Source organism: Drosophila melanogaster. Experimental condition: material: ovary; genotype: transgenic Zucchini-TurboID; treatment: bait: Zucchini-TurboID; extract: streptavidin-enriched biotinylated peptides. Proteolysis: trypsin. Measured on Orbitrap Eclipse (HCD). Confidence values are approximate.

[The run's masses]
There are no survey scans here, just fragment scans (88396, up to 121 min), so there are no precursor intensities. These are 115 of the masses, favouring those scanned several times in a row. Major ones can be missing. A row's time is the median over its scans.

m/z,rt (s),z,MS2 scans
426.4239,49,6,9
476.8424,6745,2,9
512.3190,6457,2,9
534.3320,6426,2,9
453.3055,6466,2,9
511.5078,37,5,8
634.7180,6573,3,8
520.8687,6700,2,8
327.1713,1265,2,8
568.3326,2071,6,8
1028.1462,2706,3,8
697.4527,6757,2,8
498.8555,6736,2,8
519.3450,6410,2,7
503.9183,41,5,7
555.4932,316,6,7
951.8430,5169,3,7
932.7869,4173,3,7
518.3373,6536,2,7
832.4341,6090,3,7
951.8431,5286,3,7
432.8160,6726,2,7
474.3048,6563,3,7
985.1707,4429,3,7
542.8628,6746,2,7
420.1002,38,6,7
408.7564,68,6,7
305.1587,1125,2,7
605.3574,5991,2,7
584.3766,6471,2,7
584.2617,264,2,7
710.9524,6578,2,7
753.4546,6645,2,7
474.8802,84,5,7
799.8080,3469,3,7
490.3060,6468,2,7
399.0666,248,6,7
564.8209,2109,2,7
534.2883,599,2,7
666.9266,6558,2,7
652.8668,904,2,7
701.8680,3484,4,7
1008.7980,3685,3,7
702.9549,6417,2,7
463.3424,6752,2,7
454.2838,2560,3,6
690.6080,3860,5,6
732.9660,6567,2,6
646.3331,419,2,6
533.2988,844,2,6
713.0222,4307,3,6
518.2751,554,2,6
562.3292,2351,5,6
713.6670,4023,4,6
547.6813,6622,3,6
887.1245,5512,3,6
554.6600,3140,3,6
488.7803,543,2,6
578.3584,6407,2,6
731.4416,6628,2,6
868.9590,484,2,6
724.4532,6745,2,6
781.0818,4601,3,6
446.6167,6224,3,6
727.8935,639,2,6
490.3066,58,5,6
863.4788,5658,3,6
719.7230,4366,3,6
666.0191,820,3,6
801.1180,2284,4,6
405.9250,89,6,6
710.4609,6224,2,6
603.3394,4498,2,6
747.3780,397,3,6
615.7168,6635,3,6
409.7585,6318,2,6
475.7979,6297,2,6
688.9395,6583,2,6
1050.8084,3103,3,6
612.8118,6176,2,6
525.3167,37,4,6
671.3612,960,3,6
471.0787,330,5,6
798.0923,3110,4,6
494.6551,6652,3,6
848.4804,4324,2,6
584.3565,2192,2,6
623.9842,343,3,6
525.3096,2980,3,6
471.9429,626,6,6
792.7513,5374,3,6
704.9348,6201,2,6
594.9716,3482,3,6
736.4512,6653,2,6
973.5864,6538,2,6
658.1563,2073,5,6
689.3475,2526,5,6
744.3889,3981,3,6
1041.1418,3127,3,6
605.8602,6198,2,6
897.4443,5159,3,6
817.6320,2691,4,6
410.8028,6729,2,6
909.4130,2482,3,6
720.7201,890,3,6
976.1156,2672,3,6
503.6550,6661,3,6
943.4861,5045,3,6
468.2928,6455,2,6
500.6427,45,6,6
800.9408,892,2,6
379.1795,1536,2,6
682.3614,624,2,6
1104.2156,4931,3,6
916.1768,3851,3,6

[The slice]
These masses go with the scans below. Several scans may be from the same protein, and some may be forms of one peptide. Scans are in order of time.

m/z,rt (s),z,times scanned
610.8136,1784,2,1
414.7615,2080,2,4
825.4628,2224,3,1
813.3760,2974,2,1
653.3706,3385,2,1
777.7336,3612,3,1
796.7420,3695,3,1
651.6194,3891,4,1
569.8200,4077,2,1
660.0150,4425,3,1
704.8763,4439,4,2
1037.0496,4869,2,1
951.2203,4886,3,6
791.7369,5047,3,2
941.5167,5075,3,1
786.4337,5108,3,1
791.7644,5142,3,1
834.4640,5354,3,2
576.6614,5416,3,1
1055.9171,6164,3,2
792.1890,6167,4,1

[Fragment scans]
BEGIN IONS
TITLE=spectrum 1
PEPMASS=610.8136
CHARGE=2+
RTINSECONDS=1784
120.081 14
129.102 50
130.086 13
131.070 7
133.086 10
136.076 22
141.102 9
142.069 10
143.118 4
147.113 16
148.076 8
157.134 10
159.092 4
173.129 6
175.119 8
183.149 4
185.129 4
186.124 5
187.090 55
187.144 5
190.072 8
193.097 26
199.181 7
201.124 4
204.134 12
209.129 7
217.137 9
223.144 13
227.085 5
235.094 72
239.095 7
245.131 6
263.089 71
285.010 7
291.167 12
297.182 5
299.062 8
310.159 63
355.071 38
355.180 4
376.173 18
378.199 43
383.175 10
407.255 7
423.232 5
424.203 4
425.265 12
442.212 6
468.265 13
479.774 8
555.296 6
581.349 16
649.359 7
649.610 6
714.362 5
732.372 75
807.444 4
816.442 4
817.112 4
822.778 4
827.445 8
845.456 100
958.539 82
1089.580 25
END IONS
Labelled peaks:
147.113 y1 +K
204.134 y2 +G
291.167 y3 +S
378.199 y4 +S
732.372 y5 +K(+226.08)
845.456 y6 +L
423.232 y6++
958.539 y7 +I
479.774 y7++
1089.580 y8 +M
263.089 b2 +MM
376.173 b3 +I
129.102 y1-H2O
130.086 y1-NH3
186.124 y2-H2O
714.362 y5-H2O
827.445 y6-H2O
235.094 a2
217.137 internal-MI-CO
245.131 internal-MI
424.203 internal-K(+226.08)S-H2O
442.212 internal-K(+226.08)S
468.265 internal-LK(+226.08)
555.296 internal-LK(+226.08)S
581.349 internal-ILK(+226.08)
Putative IDs:
#1 MMILK(+226.08)SSGK (very likely)
Source protein: Ribosome quality control complex subunit NEMF homolog (Clbn, Q9VBX1)

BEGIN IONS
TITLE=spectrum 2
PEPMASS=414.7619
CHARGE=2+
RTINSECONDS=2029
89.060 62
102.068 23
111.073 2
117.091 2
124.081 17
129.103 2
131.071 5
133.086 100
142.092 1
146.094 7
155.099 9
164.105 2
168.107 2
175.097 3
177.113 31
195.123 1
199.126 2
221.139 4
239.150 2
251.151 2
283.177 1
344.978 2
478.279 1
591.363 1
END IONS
Labelled peaks: none made
Putative IDs: no confident match

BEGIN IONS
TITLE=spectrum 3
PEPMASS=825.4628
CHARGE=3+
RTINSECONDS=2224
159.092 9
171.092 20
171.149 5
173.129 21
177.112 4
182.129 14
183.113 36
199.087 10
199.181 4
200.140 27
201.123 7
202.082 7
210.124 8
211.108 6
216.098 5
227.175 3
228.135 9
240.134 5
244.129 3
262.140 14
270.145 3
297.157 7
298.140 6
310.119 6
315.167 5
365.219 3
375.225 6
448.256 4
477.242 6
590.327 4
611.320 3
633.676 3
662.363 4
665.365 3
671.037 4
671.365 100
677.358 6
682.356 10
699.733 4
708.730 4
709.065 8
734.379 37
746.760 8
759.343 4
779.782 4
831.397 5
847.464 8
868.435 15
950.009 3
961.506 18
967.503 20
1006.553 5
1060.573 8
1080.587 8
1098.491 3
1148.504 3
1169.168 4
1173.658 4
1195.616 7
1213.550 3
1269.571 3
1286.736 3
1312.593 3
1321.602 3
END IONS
Labelled peaks: none made
Putative IDs: none found

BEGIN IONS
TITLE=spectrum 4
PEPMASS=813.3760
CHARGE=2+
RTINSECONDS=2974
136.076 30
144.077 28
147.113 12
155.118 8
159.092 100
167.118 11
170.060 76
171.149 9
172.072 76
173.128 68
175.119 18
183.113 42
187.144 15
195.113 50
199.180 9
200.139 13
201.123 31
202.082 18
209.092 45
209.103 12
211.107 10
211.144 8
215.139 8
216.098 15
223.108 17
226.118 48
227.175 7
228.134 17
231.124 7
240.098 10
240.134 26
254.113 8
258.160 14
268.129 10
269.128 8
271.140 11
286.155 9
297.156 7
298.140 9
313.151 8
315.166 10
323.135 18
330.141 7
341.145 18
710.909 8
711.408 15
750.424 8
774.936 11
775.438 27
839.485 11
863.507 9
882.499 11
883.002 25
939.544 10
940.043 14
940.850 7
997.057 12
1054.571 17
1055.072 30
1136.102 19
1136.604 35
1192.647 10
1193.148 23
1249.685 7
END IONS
Labelled peaks: none made
Putative IDs: none found

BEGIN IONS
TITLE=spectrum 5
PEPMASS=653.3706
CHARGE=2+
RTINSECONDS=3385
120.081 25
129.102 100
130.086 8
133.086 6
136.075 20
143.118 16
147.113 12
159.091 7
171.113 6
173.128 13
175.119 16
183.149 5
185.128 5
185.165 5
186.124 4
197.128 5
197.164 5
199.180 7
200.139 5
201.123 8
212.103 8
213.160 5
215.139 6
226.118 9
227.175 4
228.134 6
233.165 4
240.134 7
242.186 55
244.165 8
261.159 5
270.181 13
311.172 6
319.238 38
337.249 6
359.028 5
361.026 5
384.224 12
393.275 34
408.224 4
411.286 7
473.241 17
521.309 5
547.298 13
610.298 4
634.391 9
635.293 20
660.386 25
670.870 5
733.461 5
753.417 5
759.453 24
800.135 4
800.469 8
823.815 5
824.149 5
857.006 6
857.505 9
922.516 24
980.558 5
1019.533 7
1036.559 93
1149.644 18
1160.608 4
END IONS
Labelled peaks:
175.119 y1 +R
660.386 y5
922.516 y7 +YV
1036.559 y8 +N
1149.644 y9 +L
270.181 b2 +(+57.02)-VL
384.224 b3 +N
1019.533 y8-NH3
129.102 a1
242.186 a2
185.165 internal-VL-CO
200.139 internal-LN-CO
213.160 internal-VL
228.134 internal-LN
136.075 imm Y
Putative IDs:
#1 (+57.02)-VLNYVLMQLR (likely)
Source protein: Ran GTPase-activating protein (RanGAP, Q9VIW3), if the peptide is right

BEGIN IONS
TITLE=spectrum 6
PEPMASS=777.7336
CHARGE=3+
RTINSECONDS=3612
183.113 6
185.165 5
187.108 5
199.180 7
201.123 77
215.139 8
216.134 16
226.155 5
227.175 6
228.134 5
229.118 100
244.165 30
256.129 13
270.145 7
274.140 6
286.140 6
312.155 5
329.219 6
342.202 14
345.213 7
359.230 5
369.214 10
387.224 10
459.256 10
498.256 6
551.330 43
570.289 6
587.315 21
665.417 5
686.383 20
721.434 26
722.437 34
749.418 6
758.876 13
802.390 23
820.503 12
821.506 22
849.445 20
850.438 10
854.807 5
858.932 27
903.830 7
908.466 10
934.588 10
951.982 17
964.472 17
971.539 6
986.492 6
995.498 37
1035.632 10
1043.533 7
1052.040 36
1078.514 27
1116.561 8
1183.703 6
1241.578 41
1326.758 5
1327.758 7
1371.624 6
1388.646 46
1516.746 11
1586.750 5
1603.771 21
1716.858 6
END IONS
Labelled peaks:
244.165 y2 +PK
345.213 y3 +T
459.256 y4 +N
587.315 y5 +Q
686.383 y6 +V
849.445 y7 +Y
964.472 y8 +D
1078.514 y9 +N
1241.578 y10 +Y
1388.646 y11 +F
1516.746 y12 +K
758.876 y12++
1603.771 y13 +S
802.390 y13++
1716.858 y14 +I
858.932 y14++
908.466 y15++ +V
951.982 y16++ +S
995.498 y17++ +S
1052.040 y18++ +L
1116.561 y19++ +E
229.118 b2 +VE
342.202 b3 +L
226.155 y2-H2O
570.289 y5-NH3
1371.624 y11-NH3
1586.750 y13-NH3
986.492 y17-H2O++
1043.533 y18-NH3++
498.256 b5-H2O
201.123 a2
187.108 internal-SV
216.134 internal-SK
228.134 internal-VQ
256.129 internal-SSV-H2O
274.140 internal-SSV
329.219 internal-ISK
387.224 internal-LSSV
Putative IDs:
#1 VELSSVISKFYNDYVQNTPK (near certain)
Source protein: Dolichyl-diphosphooligosaccharide--protein glycosyltransferase subunit DAD1 (Dad1, Q9VLM5)

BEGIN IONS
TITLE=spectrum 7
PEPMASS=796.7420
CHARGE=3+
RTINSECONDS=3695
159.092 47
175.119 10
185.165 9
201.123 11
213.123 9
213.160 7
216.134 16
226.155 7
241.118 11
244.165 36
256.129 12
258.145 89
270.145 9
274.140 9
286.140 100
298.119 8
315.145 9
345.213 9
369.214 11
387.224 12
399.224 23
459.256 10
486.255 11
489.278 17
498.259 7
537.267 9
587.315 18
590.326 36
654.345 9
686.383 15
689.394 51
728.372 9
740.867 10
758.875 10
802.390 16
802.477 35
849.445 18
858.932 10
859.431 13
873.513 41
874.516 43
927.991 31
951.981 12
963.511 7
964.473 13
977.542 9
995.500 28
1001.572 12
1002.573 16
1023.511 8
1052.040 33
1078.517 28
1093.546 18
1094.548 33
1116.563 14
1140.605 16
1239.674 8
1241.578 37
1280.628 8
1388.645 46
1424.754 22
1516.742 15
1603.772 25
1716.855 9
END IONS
Compared with scan 6, this peptide measures about 57.03 Da heavier. Recurring here: that scan's y13, y13++, y14, y14++, y16++, y17++, y18++ and y19++. Shifted by that mass: that scan's b2 to 286.140, b3 to 399.224.
Labelled peaks:
244.165 y2 +PK
345.213 y3 +T
459.256 y4 +N
587.315 y5 +Q
686.383 y6 +V
849.445 y7 +Y
964.473 y8 +D
1078.517 y9 +N
1241.578 y10 +Y
1388.645 y11 +F
1516.742 y12 +K
758.875 y12++
1603.772 y13 +S
802.390 y13++
1716.855 y14 +I
858.932 y14++
951.981 y16++ +SV
995.500 y17++ +S
1052.040 y18++ +L
1116.563 y19++ +E
286.140 b2 +(+57.02)-VE
399.224 b3 +L
486.255 b4 +S
1424.754 b12
226.155 y2-H2O
654.345 b6-H2O
258.145 a2
185.165 internal-VI-CO
201.123 internal-LS
213.160 internal-VI
216.134 internal-SK
256.129 internal-SSV-H2O
274.140 internal-SSV
387.224 internal-LSSV
859.431 y14++ isotope
Putative IDs:
#1 (+57.02)-VELSSVISKFYNDYVQNTPK (very likely)
Source protein: Dolichyl-diphosphooligosaccharide--protein glycosyltransferase subunit DAD1 (Dad1, Q9VLM5)

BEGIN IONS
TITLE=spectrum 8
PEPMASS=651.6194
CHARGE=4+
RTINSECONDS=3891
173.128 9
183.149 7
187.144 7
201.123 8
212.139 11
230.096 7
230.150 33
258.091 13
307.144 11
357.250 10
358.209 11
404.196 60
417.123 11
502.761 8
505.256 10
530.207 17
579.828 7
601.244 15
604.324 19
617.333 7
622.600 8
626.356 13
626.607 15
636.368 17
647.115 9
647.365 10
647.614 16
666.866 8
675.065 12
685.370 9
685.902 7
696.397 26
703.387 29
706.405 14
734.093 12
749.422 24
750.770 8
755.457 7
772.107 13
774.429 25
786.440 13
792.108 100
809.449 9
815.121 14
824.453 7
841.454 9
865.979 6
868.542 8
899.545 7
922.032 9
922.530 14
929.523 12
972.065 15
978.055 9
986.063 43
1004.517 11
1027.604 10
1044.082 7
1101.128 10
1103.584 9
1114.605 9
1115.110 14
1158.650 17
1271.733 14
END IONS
Labelled peaks:
307.144 y2 +C(+57.02)K
404.196 y3 +P
899.545 y7
1027.604 y8 +Q
1158.650 y9 +M
579.828 y9++
1271.733 y10 +L
636.368 y10++
685.902 y11++ +V
824.453 y13++ +NY
706.405 y17+++
749.422 y18+++ +E
792.108 y19+++ +Q
626.356 y20++++ +K
230.150 b2 +TK
358.209 b3 +Q
617.333 b10++
666.866 b11++ +V
696.397 b17+++
734.093 b18+++ +L
1115.110 y18-NH3++
212.139 b2-H2O
647.115 prec-H2O++++
647.365 prec-NH3++++
230.096 internal-PC(+57.02)-CO
258.091 internal-PC(+57.02)
626.607 y20++++ isotope
647.614 prec-NH3++++ isotope
Putative IDs:
#1 TKQETRVLNYVLMQLRLLPC(+57.02)K (near certain)
Source protein: Ran GTPase-activating protein (RanGAP, Q9VIW3)

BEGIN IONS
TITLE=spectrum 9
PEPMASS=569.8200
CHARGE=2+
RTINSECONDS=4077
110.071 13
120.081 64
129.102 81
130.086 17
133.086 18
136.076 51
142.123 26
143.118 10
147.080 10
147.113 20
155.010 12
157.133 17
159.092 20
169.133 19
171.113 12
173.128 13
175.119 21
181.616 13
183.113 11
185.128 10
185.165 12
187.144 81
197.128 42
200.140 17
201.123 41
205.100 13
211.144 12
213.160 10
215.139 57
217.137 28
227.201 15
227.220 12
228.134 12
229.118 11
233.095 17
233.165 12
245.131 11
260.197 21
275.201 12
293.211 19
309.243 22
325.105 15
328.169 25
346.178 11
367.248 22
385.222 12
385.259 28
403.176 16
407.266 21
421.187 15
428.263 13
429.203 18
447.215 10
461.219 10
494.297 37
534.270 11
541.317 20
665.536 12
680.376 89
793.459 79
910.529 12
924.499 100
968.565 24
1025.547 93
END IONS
Labelled peaks:
147.113 y1 +K
260.197 y2 +I
407.266 y3 +F
494.297 y4 +S
680.376 y5 +W
793.459 y6 +L
924.499 y7 +M
1025.547 y8 +T
215.139 b2 +IT
346.178 b3 +M
129.102 y1-H2O
130.086 y1-NH3
197.128 b2-H2O
328.169 b3-H2O
187.144 a2
205.100 internal-TM-CO
217.137 internal-ML-CO
233.095 internal-TM
245.131 internal-ML
403.176 internal-WSF-H2O
421.187 internal-WSF
534.270 internal-LWSF
120.081 imm F
159.092 imm W
Putative IDs:
#1 ITMLWSFIK (near certain)
Source protein: ATP-dependent RNA helicase (cg5800, Q9VX34)

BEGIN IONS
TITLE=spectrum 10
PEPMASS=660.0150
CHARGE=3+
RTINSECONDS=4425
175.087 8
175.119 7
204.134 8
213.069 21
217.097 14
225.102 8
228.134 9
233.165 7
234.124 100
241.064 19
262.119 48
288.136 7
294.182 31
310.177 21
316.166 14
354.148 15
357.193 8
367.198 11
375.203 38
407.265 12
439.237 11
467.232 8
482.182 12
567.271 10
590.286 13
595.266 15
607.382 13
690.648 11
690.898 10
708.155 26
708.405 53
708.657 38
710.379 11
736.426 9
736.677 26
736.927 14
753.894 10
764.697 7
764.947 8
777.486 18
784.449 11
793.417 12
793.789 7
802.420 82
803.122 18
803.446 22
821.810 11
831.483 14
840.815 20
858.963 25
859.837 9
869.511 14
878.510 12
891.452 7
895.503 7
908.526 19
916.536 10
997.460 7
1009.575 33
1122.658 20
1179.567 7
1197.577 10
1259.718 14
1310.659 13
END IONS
Labelled peaks:
294.182 y2 +FK
407.265 y3 +L
204.134 y3++
607.382 y5 +SL
777.486 y7 +GL
908.526 y8 +M
1009.575 y9 +T
1122.658 y10 +L
1259.718 y11 +H
710.379 y12++ +C(+57.02)
753.894 y13++ +S
802.420 y14++ +P
858.963 y15++ +L
262.119 b2 +NF
375.203 b3 +L
793.417 y14-H2O++
357.193 b3-H2O
234.124 a2
482.182 internal-PSC(+57.02)H
595.266 internal-PSC(+57.02)HL
Putative IDs:
#1 NFLPSC(+57.02)HLTMGLSLLFK (near certain)
Source protein: Ribosome quality control complex subunit NEMF homolog (Clbn, Q9VBX1)

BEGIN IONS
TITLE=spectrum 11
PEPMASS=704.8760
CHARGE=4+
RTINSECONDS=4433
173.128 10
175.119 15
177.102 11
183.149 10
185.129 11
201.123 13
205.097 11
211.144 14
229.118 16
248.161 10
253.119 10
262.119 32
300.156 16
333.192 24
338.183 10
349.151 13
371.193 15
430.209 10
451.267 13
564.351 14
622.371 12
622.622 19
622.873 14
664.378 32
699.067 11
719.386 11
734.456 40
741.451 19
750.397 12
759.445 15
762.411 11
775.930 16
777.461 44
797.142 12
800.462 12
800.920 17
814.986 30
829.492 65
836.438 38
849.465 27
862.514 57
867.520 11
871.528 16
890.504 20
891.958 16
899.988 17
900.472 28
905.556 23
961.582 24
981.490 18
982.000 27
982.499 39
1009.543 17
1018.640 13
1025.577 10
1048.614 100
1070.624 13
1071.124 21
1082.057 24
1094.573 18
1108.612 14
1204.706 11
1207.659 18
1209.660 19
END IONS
Labelled peaks:
175.119 y1 +R
762.411 y6
890.504 y7 +K
750.397 y12++
800.920 y13++ +T
836.438 y14++ +A
900.472 y15++ +Q
982.000 y16++ +Y
1082.057 y18++ +SL
371.193 b4
891.958 y15-NH3++
982.499 y16++ isotope
Putative IDs:
#1 AALDLAVSLYQATFDYAIKTKQETR (very likely)
Source protein: Ran GTPase-activating protein (RanGAP, Q9VIW3)
Another precursor seems to contribute: GFGVSVQGIIIYR/2 at m/z 704.90, with b2 205.097, b3 262.119, y2 338.183, y3 451.267, y4 564.351, y6 734.456, y7 862.514, y8 961.582, y9 1048.614, y11 1204.706

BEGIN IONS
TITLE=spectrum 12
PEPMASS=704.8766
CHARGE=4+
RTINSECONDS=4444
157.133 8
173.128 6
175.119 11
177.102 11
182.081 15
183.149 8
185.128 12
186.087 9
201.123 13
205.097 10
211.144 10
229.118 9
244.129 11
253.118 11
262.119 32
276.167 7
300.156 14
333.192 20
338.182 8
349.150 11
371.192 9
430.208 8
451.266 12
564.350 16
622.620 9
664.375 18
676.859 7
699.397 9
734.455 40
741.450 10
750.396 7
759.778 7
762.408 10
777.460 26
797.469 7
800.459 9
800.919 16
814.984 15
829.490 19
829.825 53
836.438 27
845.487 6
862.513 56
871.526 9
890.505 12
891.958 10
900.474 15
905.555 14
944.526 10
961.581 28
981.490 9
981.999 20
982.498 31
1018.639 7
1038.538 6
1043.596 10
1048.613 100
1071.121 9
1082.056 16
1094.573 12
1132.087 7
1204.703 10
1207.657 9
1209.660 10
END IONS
Same precursor as scan 11 and at about the same time. Shared peaks include that scan's y6, y7, y12++, y13++, y14++, y15++, y16++ and y18++.
Labelled peaks:
175.119 y1 +R
276.167 y2 +T
762.408 y6
890.505 y7 +K
676.859 y11++
750.396 y12++ +F
800.919 y13++ +T
836.438 y14++ +A
900.474 y15++ +Q
981.999 y16++ +Y
1038.538 y17++ +L
1082.056 y18++ +S
371.192 b4
891.958 y15-NH3++
982.498 y16++ isotope
Putative IDs:
#1 AALDLAVSLYQATFDYAIKTKQETR (near certain)
Source protein: Ran GTPase-activating protein (RanGAP, Q9VIW3)
Another precursor seems to contribute: GFGVSVQGIIIYR/2 at m/z 704.90, with b2 205.097, b3 262.119, y2 338.182, y3 451.266, y4 564.350, y6 734.455, y7 862.513, y8 961.581, y9 1048.613, y11 1204.703

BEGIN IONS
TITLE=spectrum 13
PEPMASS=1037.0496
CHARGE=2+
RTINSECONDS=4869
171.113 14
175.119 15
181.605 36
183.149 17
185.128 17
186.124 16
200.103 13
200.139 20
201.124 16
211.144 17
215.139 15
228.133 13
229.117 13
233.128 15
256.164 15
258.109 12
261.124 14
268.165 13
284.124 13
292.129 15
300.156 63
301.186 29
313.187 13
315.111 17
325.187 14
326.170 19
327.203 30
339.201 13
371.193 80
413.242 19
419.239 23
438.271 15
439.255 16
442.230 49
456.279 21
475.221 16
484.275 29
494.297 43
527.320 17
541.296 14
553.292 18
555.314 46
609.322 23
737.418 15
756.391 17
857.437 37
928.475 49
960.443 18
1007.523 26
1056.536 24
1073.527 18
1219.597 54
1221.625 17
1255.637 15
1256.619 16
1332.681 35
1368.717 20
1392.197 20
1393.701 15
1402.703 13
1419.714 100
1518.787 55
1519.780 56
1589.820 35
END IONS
Labelled peaks:
494.297 y4
609.322 y5 +D
756.391 y6 +F
857.437 y7 +T
928.475 y8 +A
1056.536 y9 +Q
1219.597 y10 +Y
1332.681 y11 +L
1419.714 y12 +S
1518.787 y13 +V
1589.820 y14 +A
256.164 b3 +AAL
371.193 b4 +D
484.275 b5 +L
555.314 b6 +A
1402.703 y12-NH3
456.279 a5
527.320 a6
171.113 internal-AV
185.128 internal-AL
200.103 internal-QA
201.124 internal-SL
229.117 internal-LD
292.129 internal-YQ
300.156 internal-ALD
413.242 internal-ALDL
1519.780 y13 isotope
Putative IDs:
#1 AALDLAVSLYQATFDYAIK (near certain)
Source protein: Ran GTPase-activating protein (RanGAP, Q9VIW3)

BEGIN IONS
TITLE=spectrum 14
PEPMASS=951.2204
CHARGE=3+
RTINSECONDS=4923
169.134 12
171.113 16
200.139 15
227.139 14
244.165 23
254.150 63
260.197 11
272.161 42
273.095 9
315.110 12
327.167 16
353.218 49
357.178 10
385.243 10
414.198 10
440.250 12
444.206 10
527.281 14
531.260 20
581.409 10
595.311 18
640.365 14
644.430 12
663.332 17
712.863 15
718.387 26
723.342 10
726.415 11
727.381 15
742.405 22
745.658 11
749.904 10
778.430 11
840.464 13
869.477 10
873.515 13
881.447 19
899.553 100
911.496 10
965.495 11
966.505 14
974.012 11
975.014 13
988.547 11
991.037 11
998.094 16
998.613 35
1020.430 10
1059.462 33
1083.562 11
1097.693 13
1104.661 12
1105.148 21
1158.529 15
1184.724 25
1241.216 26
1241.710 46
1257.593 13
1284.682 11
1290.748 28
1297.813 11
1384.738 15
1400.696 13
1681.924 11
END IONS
Labelled peaks: none made
Putative IDs: unknown

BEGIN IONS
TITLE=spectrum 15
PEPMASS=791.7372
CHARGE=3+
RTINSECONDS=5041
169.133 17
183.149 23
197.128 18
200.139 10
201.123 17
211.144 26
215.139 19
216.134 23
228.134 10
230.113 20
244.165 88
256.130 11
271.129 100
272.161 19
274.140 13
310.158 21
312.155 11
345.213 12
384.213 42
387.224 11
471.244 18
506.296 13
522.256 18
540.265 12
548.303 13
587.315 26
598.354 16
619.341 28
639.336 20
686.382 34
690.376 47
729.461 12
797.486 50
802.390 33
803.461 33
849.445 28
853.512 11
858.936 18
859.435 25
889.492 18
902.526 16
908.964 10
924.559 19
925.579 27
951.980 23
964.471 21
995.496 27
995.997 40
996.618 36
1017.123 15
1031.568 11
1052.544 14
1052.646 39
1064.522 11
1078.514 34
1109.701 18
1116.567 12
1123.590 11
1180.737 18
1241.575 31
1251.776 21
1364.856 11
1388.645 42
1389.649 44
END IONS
Relative to scan 7, this peptide measures about 15.01 Da lighter. Recurring here: that scan's y9, y10, y11, y13++, y14++, y16++, y17++ and y19++. Moved by the same mass: scan 7's b2 to 271.129, b3 to 384.213, b4 to 471.244.
Labelled peaks:
244.165 y2 +PK
345.213 y3 +T
587.315 y5 +QN
686.382 y6 +V
849.445 y7 +Y
964.471 y8 +D
1078.514 y9 +N
1241.575 y10 +Y
1388.645 y11 +F
802.390 y13++ +SK
858.936 y14++ +I
951.980 y16++ +SV
995.496 y17++ +S
1116.567 y19++ +EL
271.129 b2 +(+42.01)-VE
384.213 b3 +L
471.244 b4 +S
540.265 b5-H2O
639.336 b6-H2O
200.139 internal-VQ-CO
201.123 internal-LS
216.134 internal-SK
228.134 internal-VQ
256.130 internal-SSV-H2O
274.140 internal-SSV
387.224 internal-LSSV
859.435 y14++ isotope
995.997 y17++ isotope
1389.649 y11 isotope
Putative IDs:
#1 (+42.01)-VELSSVISKFYNDYVQNTPK (near certain)
Source protein: Dolichyl-diphosphooligosaccharide--protein glycosyltransferase subunit DAD1 (Dad1, Q9VLM5)
Another precursor seems to contribute: LPVEELC(+57.02)QEVKNFDAAIVRSDTKITAEVLAAGSGSLK/5 at m/z 792.62, with b2 211.144, y6 548.303, y7 619.341, y8 690.376, y9 803.461, y10 902.526, y11 1031.568

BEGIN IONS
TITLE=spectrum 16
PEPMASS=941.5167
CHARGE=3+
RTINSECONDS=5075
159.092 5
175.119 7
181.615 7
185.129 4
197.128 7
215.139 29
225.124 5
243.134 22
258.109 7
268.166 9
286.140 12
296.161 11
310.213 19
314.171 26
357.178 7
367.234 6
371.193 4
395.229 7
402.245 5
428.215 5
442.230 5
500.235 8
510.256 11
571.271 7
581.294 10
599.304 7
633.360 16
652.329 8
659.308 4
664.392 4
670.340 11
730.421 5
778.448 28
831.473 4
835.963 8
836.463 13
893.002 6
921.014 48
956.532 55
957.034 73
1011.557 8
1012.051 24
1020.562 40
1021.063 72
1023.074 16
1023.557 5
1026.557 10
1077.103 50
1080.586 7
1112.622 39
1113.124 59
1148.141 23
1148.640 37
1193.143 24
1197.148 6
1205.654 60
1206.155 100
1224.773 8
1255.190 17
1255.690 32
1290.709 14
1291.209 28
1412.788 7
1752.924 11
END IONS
Labelled peaks:
175.119 y1 +R
402.245 y3 +NI
730.421 y6 +TVQ
664.392 y11++
778.448 y13++ +VE
835.963 y14++ +D
921.014 y16++ +GL
956.532 y17++ +A
1020.562 y18++ +Q
1077.103 y19++ +L
1112.622 y20++ +A
1148.141 y21++ +A
1205.654 y22++ +D
1255.190 y23++ +V
1290.709 y24++ +A
243.134 b2 +EL
314.171 b3 +A
599.304 b6 +VDA
670.340 b7 +A
1011.557 y18-H2O++
1012.051 y18-NH3++
1197.148 y22-NH3++
225.124 b2-H2O
296.161 b3-H2O
395.229 b4-H2O
510.256 b5-H2O
581.294 b6-H2O
652.329 b7-H2O
215.139 a2
185.129 internal-LA
258.109 internal-EQ
286.140 internal-AVD
357.178 internal-VEQ
371.193 internal-EQI
836.463 y14++ isotope
957.034 y17++ isotope
1021.063 y18++ isotope
1113.124 y20++ isotope
1148.640 y21++ isotope
1206.155 y22++ isotope
1255.690 y23++ isotope
1291.209 y24++ isotope
Putative IDs:
#1 ELAVDAALQAGLDVEQITRVTVQNIR (near certain)
Source protein: Nuclear pore complex protein Nup107 (Nup107, Q9V466)

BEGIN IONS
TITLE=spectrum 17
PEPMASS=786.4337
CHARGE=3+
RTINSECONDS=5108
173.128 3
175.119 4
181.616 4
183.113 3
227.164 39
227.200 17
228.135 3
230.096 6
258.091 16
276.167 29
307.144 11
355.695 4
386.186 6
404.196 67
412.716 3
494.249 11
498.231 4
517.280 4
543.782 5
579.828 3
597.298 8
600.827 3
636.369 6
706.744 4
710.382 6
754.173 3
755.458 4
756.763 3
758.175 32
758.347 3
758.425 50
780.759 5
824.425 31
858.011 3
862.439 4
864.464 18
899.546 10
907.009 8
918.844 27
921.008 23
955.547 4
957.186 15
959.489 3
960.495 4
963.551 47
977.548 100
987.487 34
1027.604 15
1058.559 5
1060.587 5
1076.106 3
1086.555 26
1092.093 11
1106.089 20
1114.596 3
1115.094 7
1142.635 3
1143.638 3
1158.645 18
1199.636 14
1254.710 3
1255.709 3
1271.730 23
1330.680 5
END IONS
Relative to scan 8, the neutral mass is about 246.17 Da lighter. The peaks in common include that scan's y2, y3, y7, y8, y9, y9++, y10 and y10++. Shifted by that mass, divided by the ion's charge: that scan's b10++ to 494.249 (b8++ here), b11++ to 543.782 (b9++ here).
Labelled peaks:
307.144 y2 +C(+57.02)K
404.196 y3 +P
517.280 y4 +L
899.546 y7 +LRL
1027.604 y8 +Q
1158.645 y9 +M
579.828 y9++
1271.730 y10 +L
636.369 y10++
498.231 b4
597.298 b5 +V
710.382 b6 +L
355.695 b6++
824.425 b7 +N
412.716 b7++
987.487 b8 +Y
494.249 b8++
1086.555 b9 +V
543.782 b9++
1199.636 b10 +L
1330.680 b11 +M
864.464 b14++ +QLR
921.008 b15++ +L
977.548 b16++ +L
1106.089 b18++ +PC(+57.02)
386.186 y3-H2O
1254.710 y10-NH3
959.489 a8
1058.559 a9
780.759 prec-NH3+++
228.135 internal-LN
230.096 internal-PC(+57.02)-CO
258.091 internal-PC(+57.02)
960.495 a8 isotope
1255.709 y10-NH3 isotope
Putative IDs:
#1 (-17.03)-QETRVLNYVLMQLRLLPC(+57.02)K (near certain)
Source protein: Ran GTPase-activating protein (RanGAP, Q9VIW3)

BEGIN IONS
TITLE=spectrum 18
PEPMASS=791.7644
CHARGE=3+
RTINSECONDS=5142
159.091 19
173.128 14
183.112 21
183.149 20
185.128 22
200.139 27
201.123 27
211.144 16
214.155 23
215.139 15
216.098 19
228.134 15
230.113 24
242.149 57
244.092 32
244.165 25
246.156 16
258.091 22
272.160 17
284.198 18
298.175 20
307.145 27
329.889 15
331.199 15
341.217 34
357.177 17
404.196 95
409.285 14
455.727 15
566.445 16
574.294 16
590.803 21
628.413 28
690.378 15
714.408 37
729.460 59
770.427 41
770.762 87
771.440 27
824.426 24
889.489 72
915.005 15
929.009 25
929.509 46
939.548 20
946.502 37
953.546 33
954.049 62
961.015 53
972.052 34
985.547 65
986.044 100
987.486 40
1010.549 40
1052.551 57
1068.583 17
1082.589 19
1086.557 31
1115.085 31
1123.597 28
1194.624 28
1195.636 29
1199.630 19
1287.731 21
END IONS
Against scan 17, the neutral mass is about 15.99 Da heavier. Recurring here: scan 17's b7, b8, b9, b10, y2 and y3. Shifted by that mass, divided by the ion's charge: that scan's b15++ to 929.009, b16++ to 985.547, y10 to 1287.731.
Labelled peaks:
307.145 y2 +C(+57.02)K
404.196 y3 +P
1287.731 y10
824.426 b7
987.486 b8 +Y
1086.557 b9 +V
1199.630 b10 +L
929.009 b15++
985.547 b16++ +L
770.427 prec-CH4SO+++
770.762 prec-CH4SO+++ isotope
929.509 b15++ isotope
986.044 b16++ isotope
Putative IDs:
#1 (-17.03)-QETRVLNYVLM(+15.99)QLRLLPC(+57.02)K (very likely)
Source protein: Ran GTPase-activating protein (RanGAP, Q9VIW3)

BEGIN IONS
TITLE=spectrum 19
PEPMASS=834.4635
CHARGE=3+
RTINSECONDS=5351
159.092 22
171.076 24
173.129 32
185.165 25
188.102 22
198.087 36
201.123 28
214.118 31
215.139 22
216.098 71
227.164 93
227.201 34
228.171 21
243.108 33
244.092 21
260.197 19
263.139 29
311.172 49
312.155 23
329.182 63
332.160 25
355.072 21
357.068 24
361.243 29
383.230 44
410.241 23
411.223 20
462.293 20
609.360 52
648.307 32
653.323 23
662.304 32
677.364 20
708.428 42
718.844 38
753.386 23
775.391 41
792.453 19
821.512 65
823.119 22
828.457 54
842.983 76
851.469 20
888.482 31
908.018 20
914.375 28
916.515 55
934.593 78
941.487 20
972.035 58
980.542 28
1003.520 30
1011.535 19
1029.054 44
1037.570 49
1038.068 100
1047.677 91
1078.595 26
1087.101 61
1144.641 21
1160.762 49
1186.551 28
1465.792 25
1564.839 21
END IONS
Labelled peaks:
260.197 y2 +LK
361.243 y3 +T
462.293 y4 +T
609.360 y5 +F
708.428 y6 +V
821.512 y7 +L
934.593 y8 +L
1047.677 y9 +L
1160.762 y10 +L
792.453 y14++
842.983 y15++ +T
916.515 y16++ +F
980.542 y17++ +Q
1037.570 y18++ +N
1087.101 y19++ +V
216.098 b2 +QS
329.182 b3 +I
972.035 y17-NH3++
1029.054 y18-NH3++
1078.595 y19-NH3++
198.087 b2-H2O
311.172 b3-H2O
312.155 b3-NH3
410.241 b4-H2O
411.223 b4-NH3
653.323 b6-NH3
1186.551 b11-H2O
662.304 b12-H2O++
718.844 b13-H2O++
775.391 b14-H2O++
888.482 b16-H2O++
1011.535 b18-H2O++
188.102 a2
828.457 prec-H2O+++
173.129 internal-SI-CO
201.123 internal-SI
214.118 internal-VN
215.139 internal-TL
243.108 internal-NQ
1038.068 y18++ isotope
Putative IDs:
#1 QSIVNQFTGDNHLLLLVFTTLK (near certain)
Source protein: Ran GTPase-activating protein (RanGAP, Q9VIW3)

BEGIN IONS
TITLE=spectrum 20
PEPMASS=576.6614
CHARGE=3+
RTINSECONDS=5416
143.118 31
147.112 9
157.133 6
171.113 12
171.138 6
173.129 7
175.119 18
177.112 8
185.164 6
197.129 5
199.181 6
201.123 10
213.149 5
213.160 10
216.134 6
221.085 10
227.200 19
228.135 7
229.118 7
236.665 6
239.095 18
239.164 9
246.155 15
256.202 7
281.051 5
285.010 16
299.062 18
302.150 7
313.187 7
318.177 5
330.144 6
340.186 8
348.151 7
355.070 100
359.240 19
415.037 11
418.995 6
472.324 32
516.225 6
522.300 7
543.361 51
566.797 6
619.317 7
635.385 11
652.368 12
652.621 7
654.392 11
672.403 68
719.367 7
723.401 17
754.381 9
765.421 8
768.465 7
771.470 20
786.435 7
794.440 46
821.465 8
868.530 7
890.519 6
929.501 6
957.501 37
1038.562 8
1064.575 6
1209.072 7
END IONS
Labelled peaks:
175.119 y1 +R
246.155 y2 +A
359.240 y3 +I
472.324 y4 +L
236.665 y4++
543.361 y5 +A
672.403 y6 +E
771.470 y7 +V
652.368 b6
723.401 b7 +A
794.440 b8 +A
957.501 b9 +Y
654.392 y6-H2O
318.177 b6-NH3++
1038.562 b10-H2O
929.501 a9
143.118 internal-VA-CO
171.113 internal-VA
185.164 internal-IV-CO
201.123 internal-VE-CO
213.160 internal-IV
229.118 internal-VE
Putative IDs:
#1 (-17.03)-QAEKIVAAYVEALIAR (near certain)
Source protein: Nuclear pore complex protein Nup107 (Nup107, Q9V466)

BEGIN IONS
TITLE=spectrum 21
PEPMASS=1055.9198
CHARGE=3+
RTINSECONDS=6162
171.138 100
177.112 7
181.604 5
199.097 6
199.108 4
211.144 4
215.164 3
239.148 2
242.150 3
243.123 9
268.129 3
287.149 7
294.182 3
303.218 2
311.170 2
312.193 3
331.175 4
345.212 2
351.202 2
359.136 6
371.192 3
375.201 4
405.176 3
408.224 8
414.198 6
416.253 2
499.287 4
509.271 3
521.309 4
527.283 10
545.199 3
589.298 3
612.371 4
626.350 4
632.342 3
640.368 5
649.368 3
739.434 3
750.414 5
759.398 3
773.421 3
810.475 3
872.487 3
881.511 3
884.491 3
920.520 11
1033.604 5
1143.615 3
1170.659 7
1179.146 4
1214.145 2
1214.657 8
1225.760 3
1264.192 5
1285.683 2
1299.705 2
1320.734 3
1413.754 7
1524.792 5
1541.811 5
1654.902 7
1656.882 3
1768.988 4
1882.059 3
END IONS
Labelled peaks:
294.182 y2 +FK
351.202 y3 +G
408.224 y4 +G
521.309 y5 +L
649.368 y6 +Q
750.414 y7 +T
920.520 y9 +GL
1033.604 y10 +L
1170.659 y11 +H
1299.705 y12 +E
1413.754 y13 +N
1541.811 y14 +Q
1654.902 y15 +L
884.491 y16++ +L
1214.145 y22++
211.144 b2 +LP
312.193 b3 +T
527.283 b5 +SQ
640.368 b6 +L
739.434 b7 +V
810.475 b8 +A
881.511 b9 +A
1285.683 b12 +FEQ
632.342 y6-NH3
1524.792 y14-NH3
509.271 b5-H2O
1143.615 b21-NH3++
499.287 a5
612.371 a6
242.150 internal-VAA
371.192 internal-EQL
375.201 internal-LGGF
405.176 internal-FEQ
414.198 internal-PTSQ
626.350 internal-PTSQLV
Putative IDs:
#1 LPTSQLVAAFEQLLLQNEHLGLTQLGGFK (near certain)
Source protein: Glutactin (Glt, P33438)

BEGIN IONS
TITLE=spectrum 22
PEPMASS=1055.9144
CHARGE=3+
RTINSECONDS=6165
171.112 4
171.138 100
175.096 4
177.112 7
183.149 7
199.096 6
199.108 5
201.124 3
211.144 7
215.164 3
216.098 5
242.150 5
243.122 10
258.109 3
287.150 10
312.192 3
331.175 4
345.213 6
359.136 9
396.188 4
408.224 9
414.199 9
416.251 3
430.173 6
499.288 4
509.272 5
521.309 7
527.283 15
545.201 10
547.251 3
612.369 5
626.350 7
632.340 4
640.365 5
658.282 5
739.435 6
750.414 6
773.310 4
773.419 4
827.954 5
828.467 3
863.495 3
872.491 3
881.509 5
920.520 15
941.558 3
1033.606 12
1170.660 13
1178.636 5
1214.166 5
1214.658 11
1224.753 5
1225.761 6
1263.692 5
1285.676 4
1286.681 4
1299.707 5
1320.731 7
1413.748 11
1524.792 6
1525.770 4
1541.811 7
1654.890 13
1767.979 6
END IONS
Same precursor as scan 21 and at about the same time. Recurring here: that scan's y9, y10, y11, y12, y13, y14, y15 and y22++.
Labelled peaks:
408.224 y4
521.309 y5 +L
750.414 y7 +TQ
863.495 y8 +L
920.520 y9 +G
1033.606 y10 +L
1170.660 y11 +H
1299.707 y12 +E
1413.748 y13 +N
1541.811 y14 +Q
1654.890 y15 +L
827.954 y15++
1767.979 y16 +L
1178.636 y21++
1214.166 y22++ +A
1263.692 y23++ +V
211.144 b2 +LP
312.192 b3 +T
527.283 b5 +SQ
640.365 b6 +L
739.435 b7 +V
881.509 b9 +AA
1285.676 b12 +FEQ
632.340 y6-NH3
1524.792 y14-NH3
509.272 b5-H2O
183.149 a2
499.288 a5
612.369 a6
242.150 internal-VAA
414.199 internal-PTSQ
626.350 internal-PTSQLV
1214.658 y22++ isotope
1286.681 b12 isotope
Putative IDs:
#1 LPTSQLVAAFEQLLLQNEHLGLTQLGGFK (near certain)
Source protein: Glutactin (Glt, P33438)

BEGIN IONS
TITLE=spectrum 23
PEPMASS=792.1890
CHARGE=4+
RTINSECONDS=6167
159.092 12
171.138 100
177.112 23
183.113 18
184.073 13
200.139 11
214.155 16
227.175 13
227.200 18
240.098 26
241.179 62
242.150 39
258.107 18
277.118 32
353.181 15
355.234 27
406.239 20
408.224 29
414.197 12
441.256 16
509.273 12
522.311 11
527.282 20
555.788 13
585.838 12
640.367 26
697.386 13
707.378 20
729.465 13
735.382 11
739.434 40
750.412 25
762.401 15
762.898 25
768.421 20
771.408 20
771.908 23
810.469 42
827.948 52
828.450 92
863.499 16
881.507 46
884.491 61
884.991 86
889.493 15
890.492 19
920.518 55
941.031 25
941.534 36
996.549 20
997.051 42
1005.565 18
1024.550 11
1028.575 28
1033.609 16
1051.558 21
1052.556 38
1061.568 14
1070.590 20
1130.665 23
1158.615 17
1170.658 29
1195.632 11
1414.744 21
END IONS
Same neutral mass as scan 22, at another charge and at about the same time. The peaks in common include that scan's b9, y4, y7, y8, y9, y10, y11 and y15++.
Labelled peaks:
408.224 y4
750.412 y7 +TQL
863.499 y8 +L
920.518 y9 +G
1033.609 y10 +L
1170.658 y11 +H
585.838 y11++
707.378 y13++ +NE
771.408 y14++ +Q
827.948 y15++ +L
884.491 y16++ +L
941.031 y17++ +L
527.282 b5
640.367 b6 +L
739.434 b7 +V
810.469 b8 +A
881.507 b9 +A
1028.575 b10 +F
762.898 y14-NH3++
996.549 y18-NH3++
509.273 b5-H2O
242.150 internal-VAA
355.234 internal-QLL
414.197 internal-PTSQ
771.908 y14++ isotope
828.450 y15++ isotope
884.991 y16++ isotope
941.534 y17++ isotope
997.051 y18-NH3++ isotope
Putative IDs:
#1 LPTSQLVAAFEQLLLQNEHLGLTQLGGFK (near certain)
Source protein: Glutactin (Glt, P33438)

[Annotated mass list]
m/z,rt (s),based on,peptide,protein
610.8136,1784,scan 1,MMILK(+226.08)SSGK,Clbn
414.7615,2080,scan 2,unlabelled,-
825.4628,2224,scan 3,unlabelled,-
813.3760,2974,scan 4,unlabelled,-
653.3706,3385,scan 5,(+57.02)-VLNYVLMQLR (uncertain),"RanGAP, if the peptide is right"
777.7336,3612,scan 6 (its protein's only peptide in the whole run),VELSSVISKFYNDYVQNTPK,Dad1 (rests on one peptide)
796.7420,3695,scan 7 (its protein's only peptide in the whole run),(+57.02)-VELSSVISKFYNDYVQNTPK,Dad1 (rests on one peptide)
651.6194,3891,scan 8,TKQETRVLNYVLMQLRLLPC(+57.02)K,RanGAP
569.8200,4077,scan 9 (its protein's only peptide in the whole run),ITMLWSFIK,ATP-dependent RNA helicase (Q9VX34) (rests on one peptide)
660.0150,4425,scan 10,NFLPSC(+57.02)HLTMGLSLLFK,Clbn
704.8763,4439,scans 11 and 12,AALDLAVSLYQATFDYAIKTKQETR,RanGAP
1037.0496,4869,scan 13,AALDLAVSLYQATFDYAIK,RanGAP
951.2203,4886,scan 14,unlabelled,-
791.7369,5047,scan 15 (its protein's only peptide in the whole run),(+42.01)-VELSSVISKFYNDYVQNTPK,Dad1 (rests on one peptide)
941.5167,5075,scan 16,ELAVDAALQAGLDVEQITRVTVQNIR,Nup107
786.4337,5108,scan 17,(-17.03)-QETRVLNYVLMQLRLLPC(+57.02)K,RanGAP
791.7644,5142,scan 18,(-17.03)-QETRVLNYVLM(+15.99)QLRLLPC(+57.02)K,RanGAP
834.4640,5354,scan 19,QSIVNQFTGDNHLLLLVFTTLK,RanGAP
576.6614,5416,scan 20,(-17.03)-QAEKIVAAYVEALIAR,Nup107
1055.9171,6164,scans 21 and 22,LPTSQLVAAFEQLLLQNEHLGLTQLGGFK,Glt
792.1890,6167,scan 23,LPTSQLVAAFEQLLLQNEHLGLTQLGGFK,Glt

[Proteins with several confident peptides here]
- Scans 1 and 10: 2 peptides of Ribosome quality control complex subunit NEMF homolog (Clbn, Q9VBX1). These scans cover residues 641-657 and 839-847 of its 992 residues.
- Scans 8, 11, 12, 13, 17, 18 and 19: 5 peptides of Ran GTPase-activating protein (RanGAP, Q9VIW3). These scans cover residues 483-504 and 514-553 of its 596 residues. Scan 5 may belong here too.
- Scans 16 and 20: 2 peptides of Nuclear pore complex protein Nup107 (Nup107, Q9V466). These scans cover residues 483-498 and 534-559 of its 845 residues.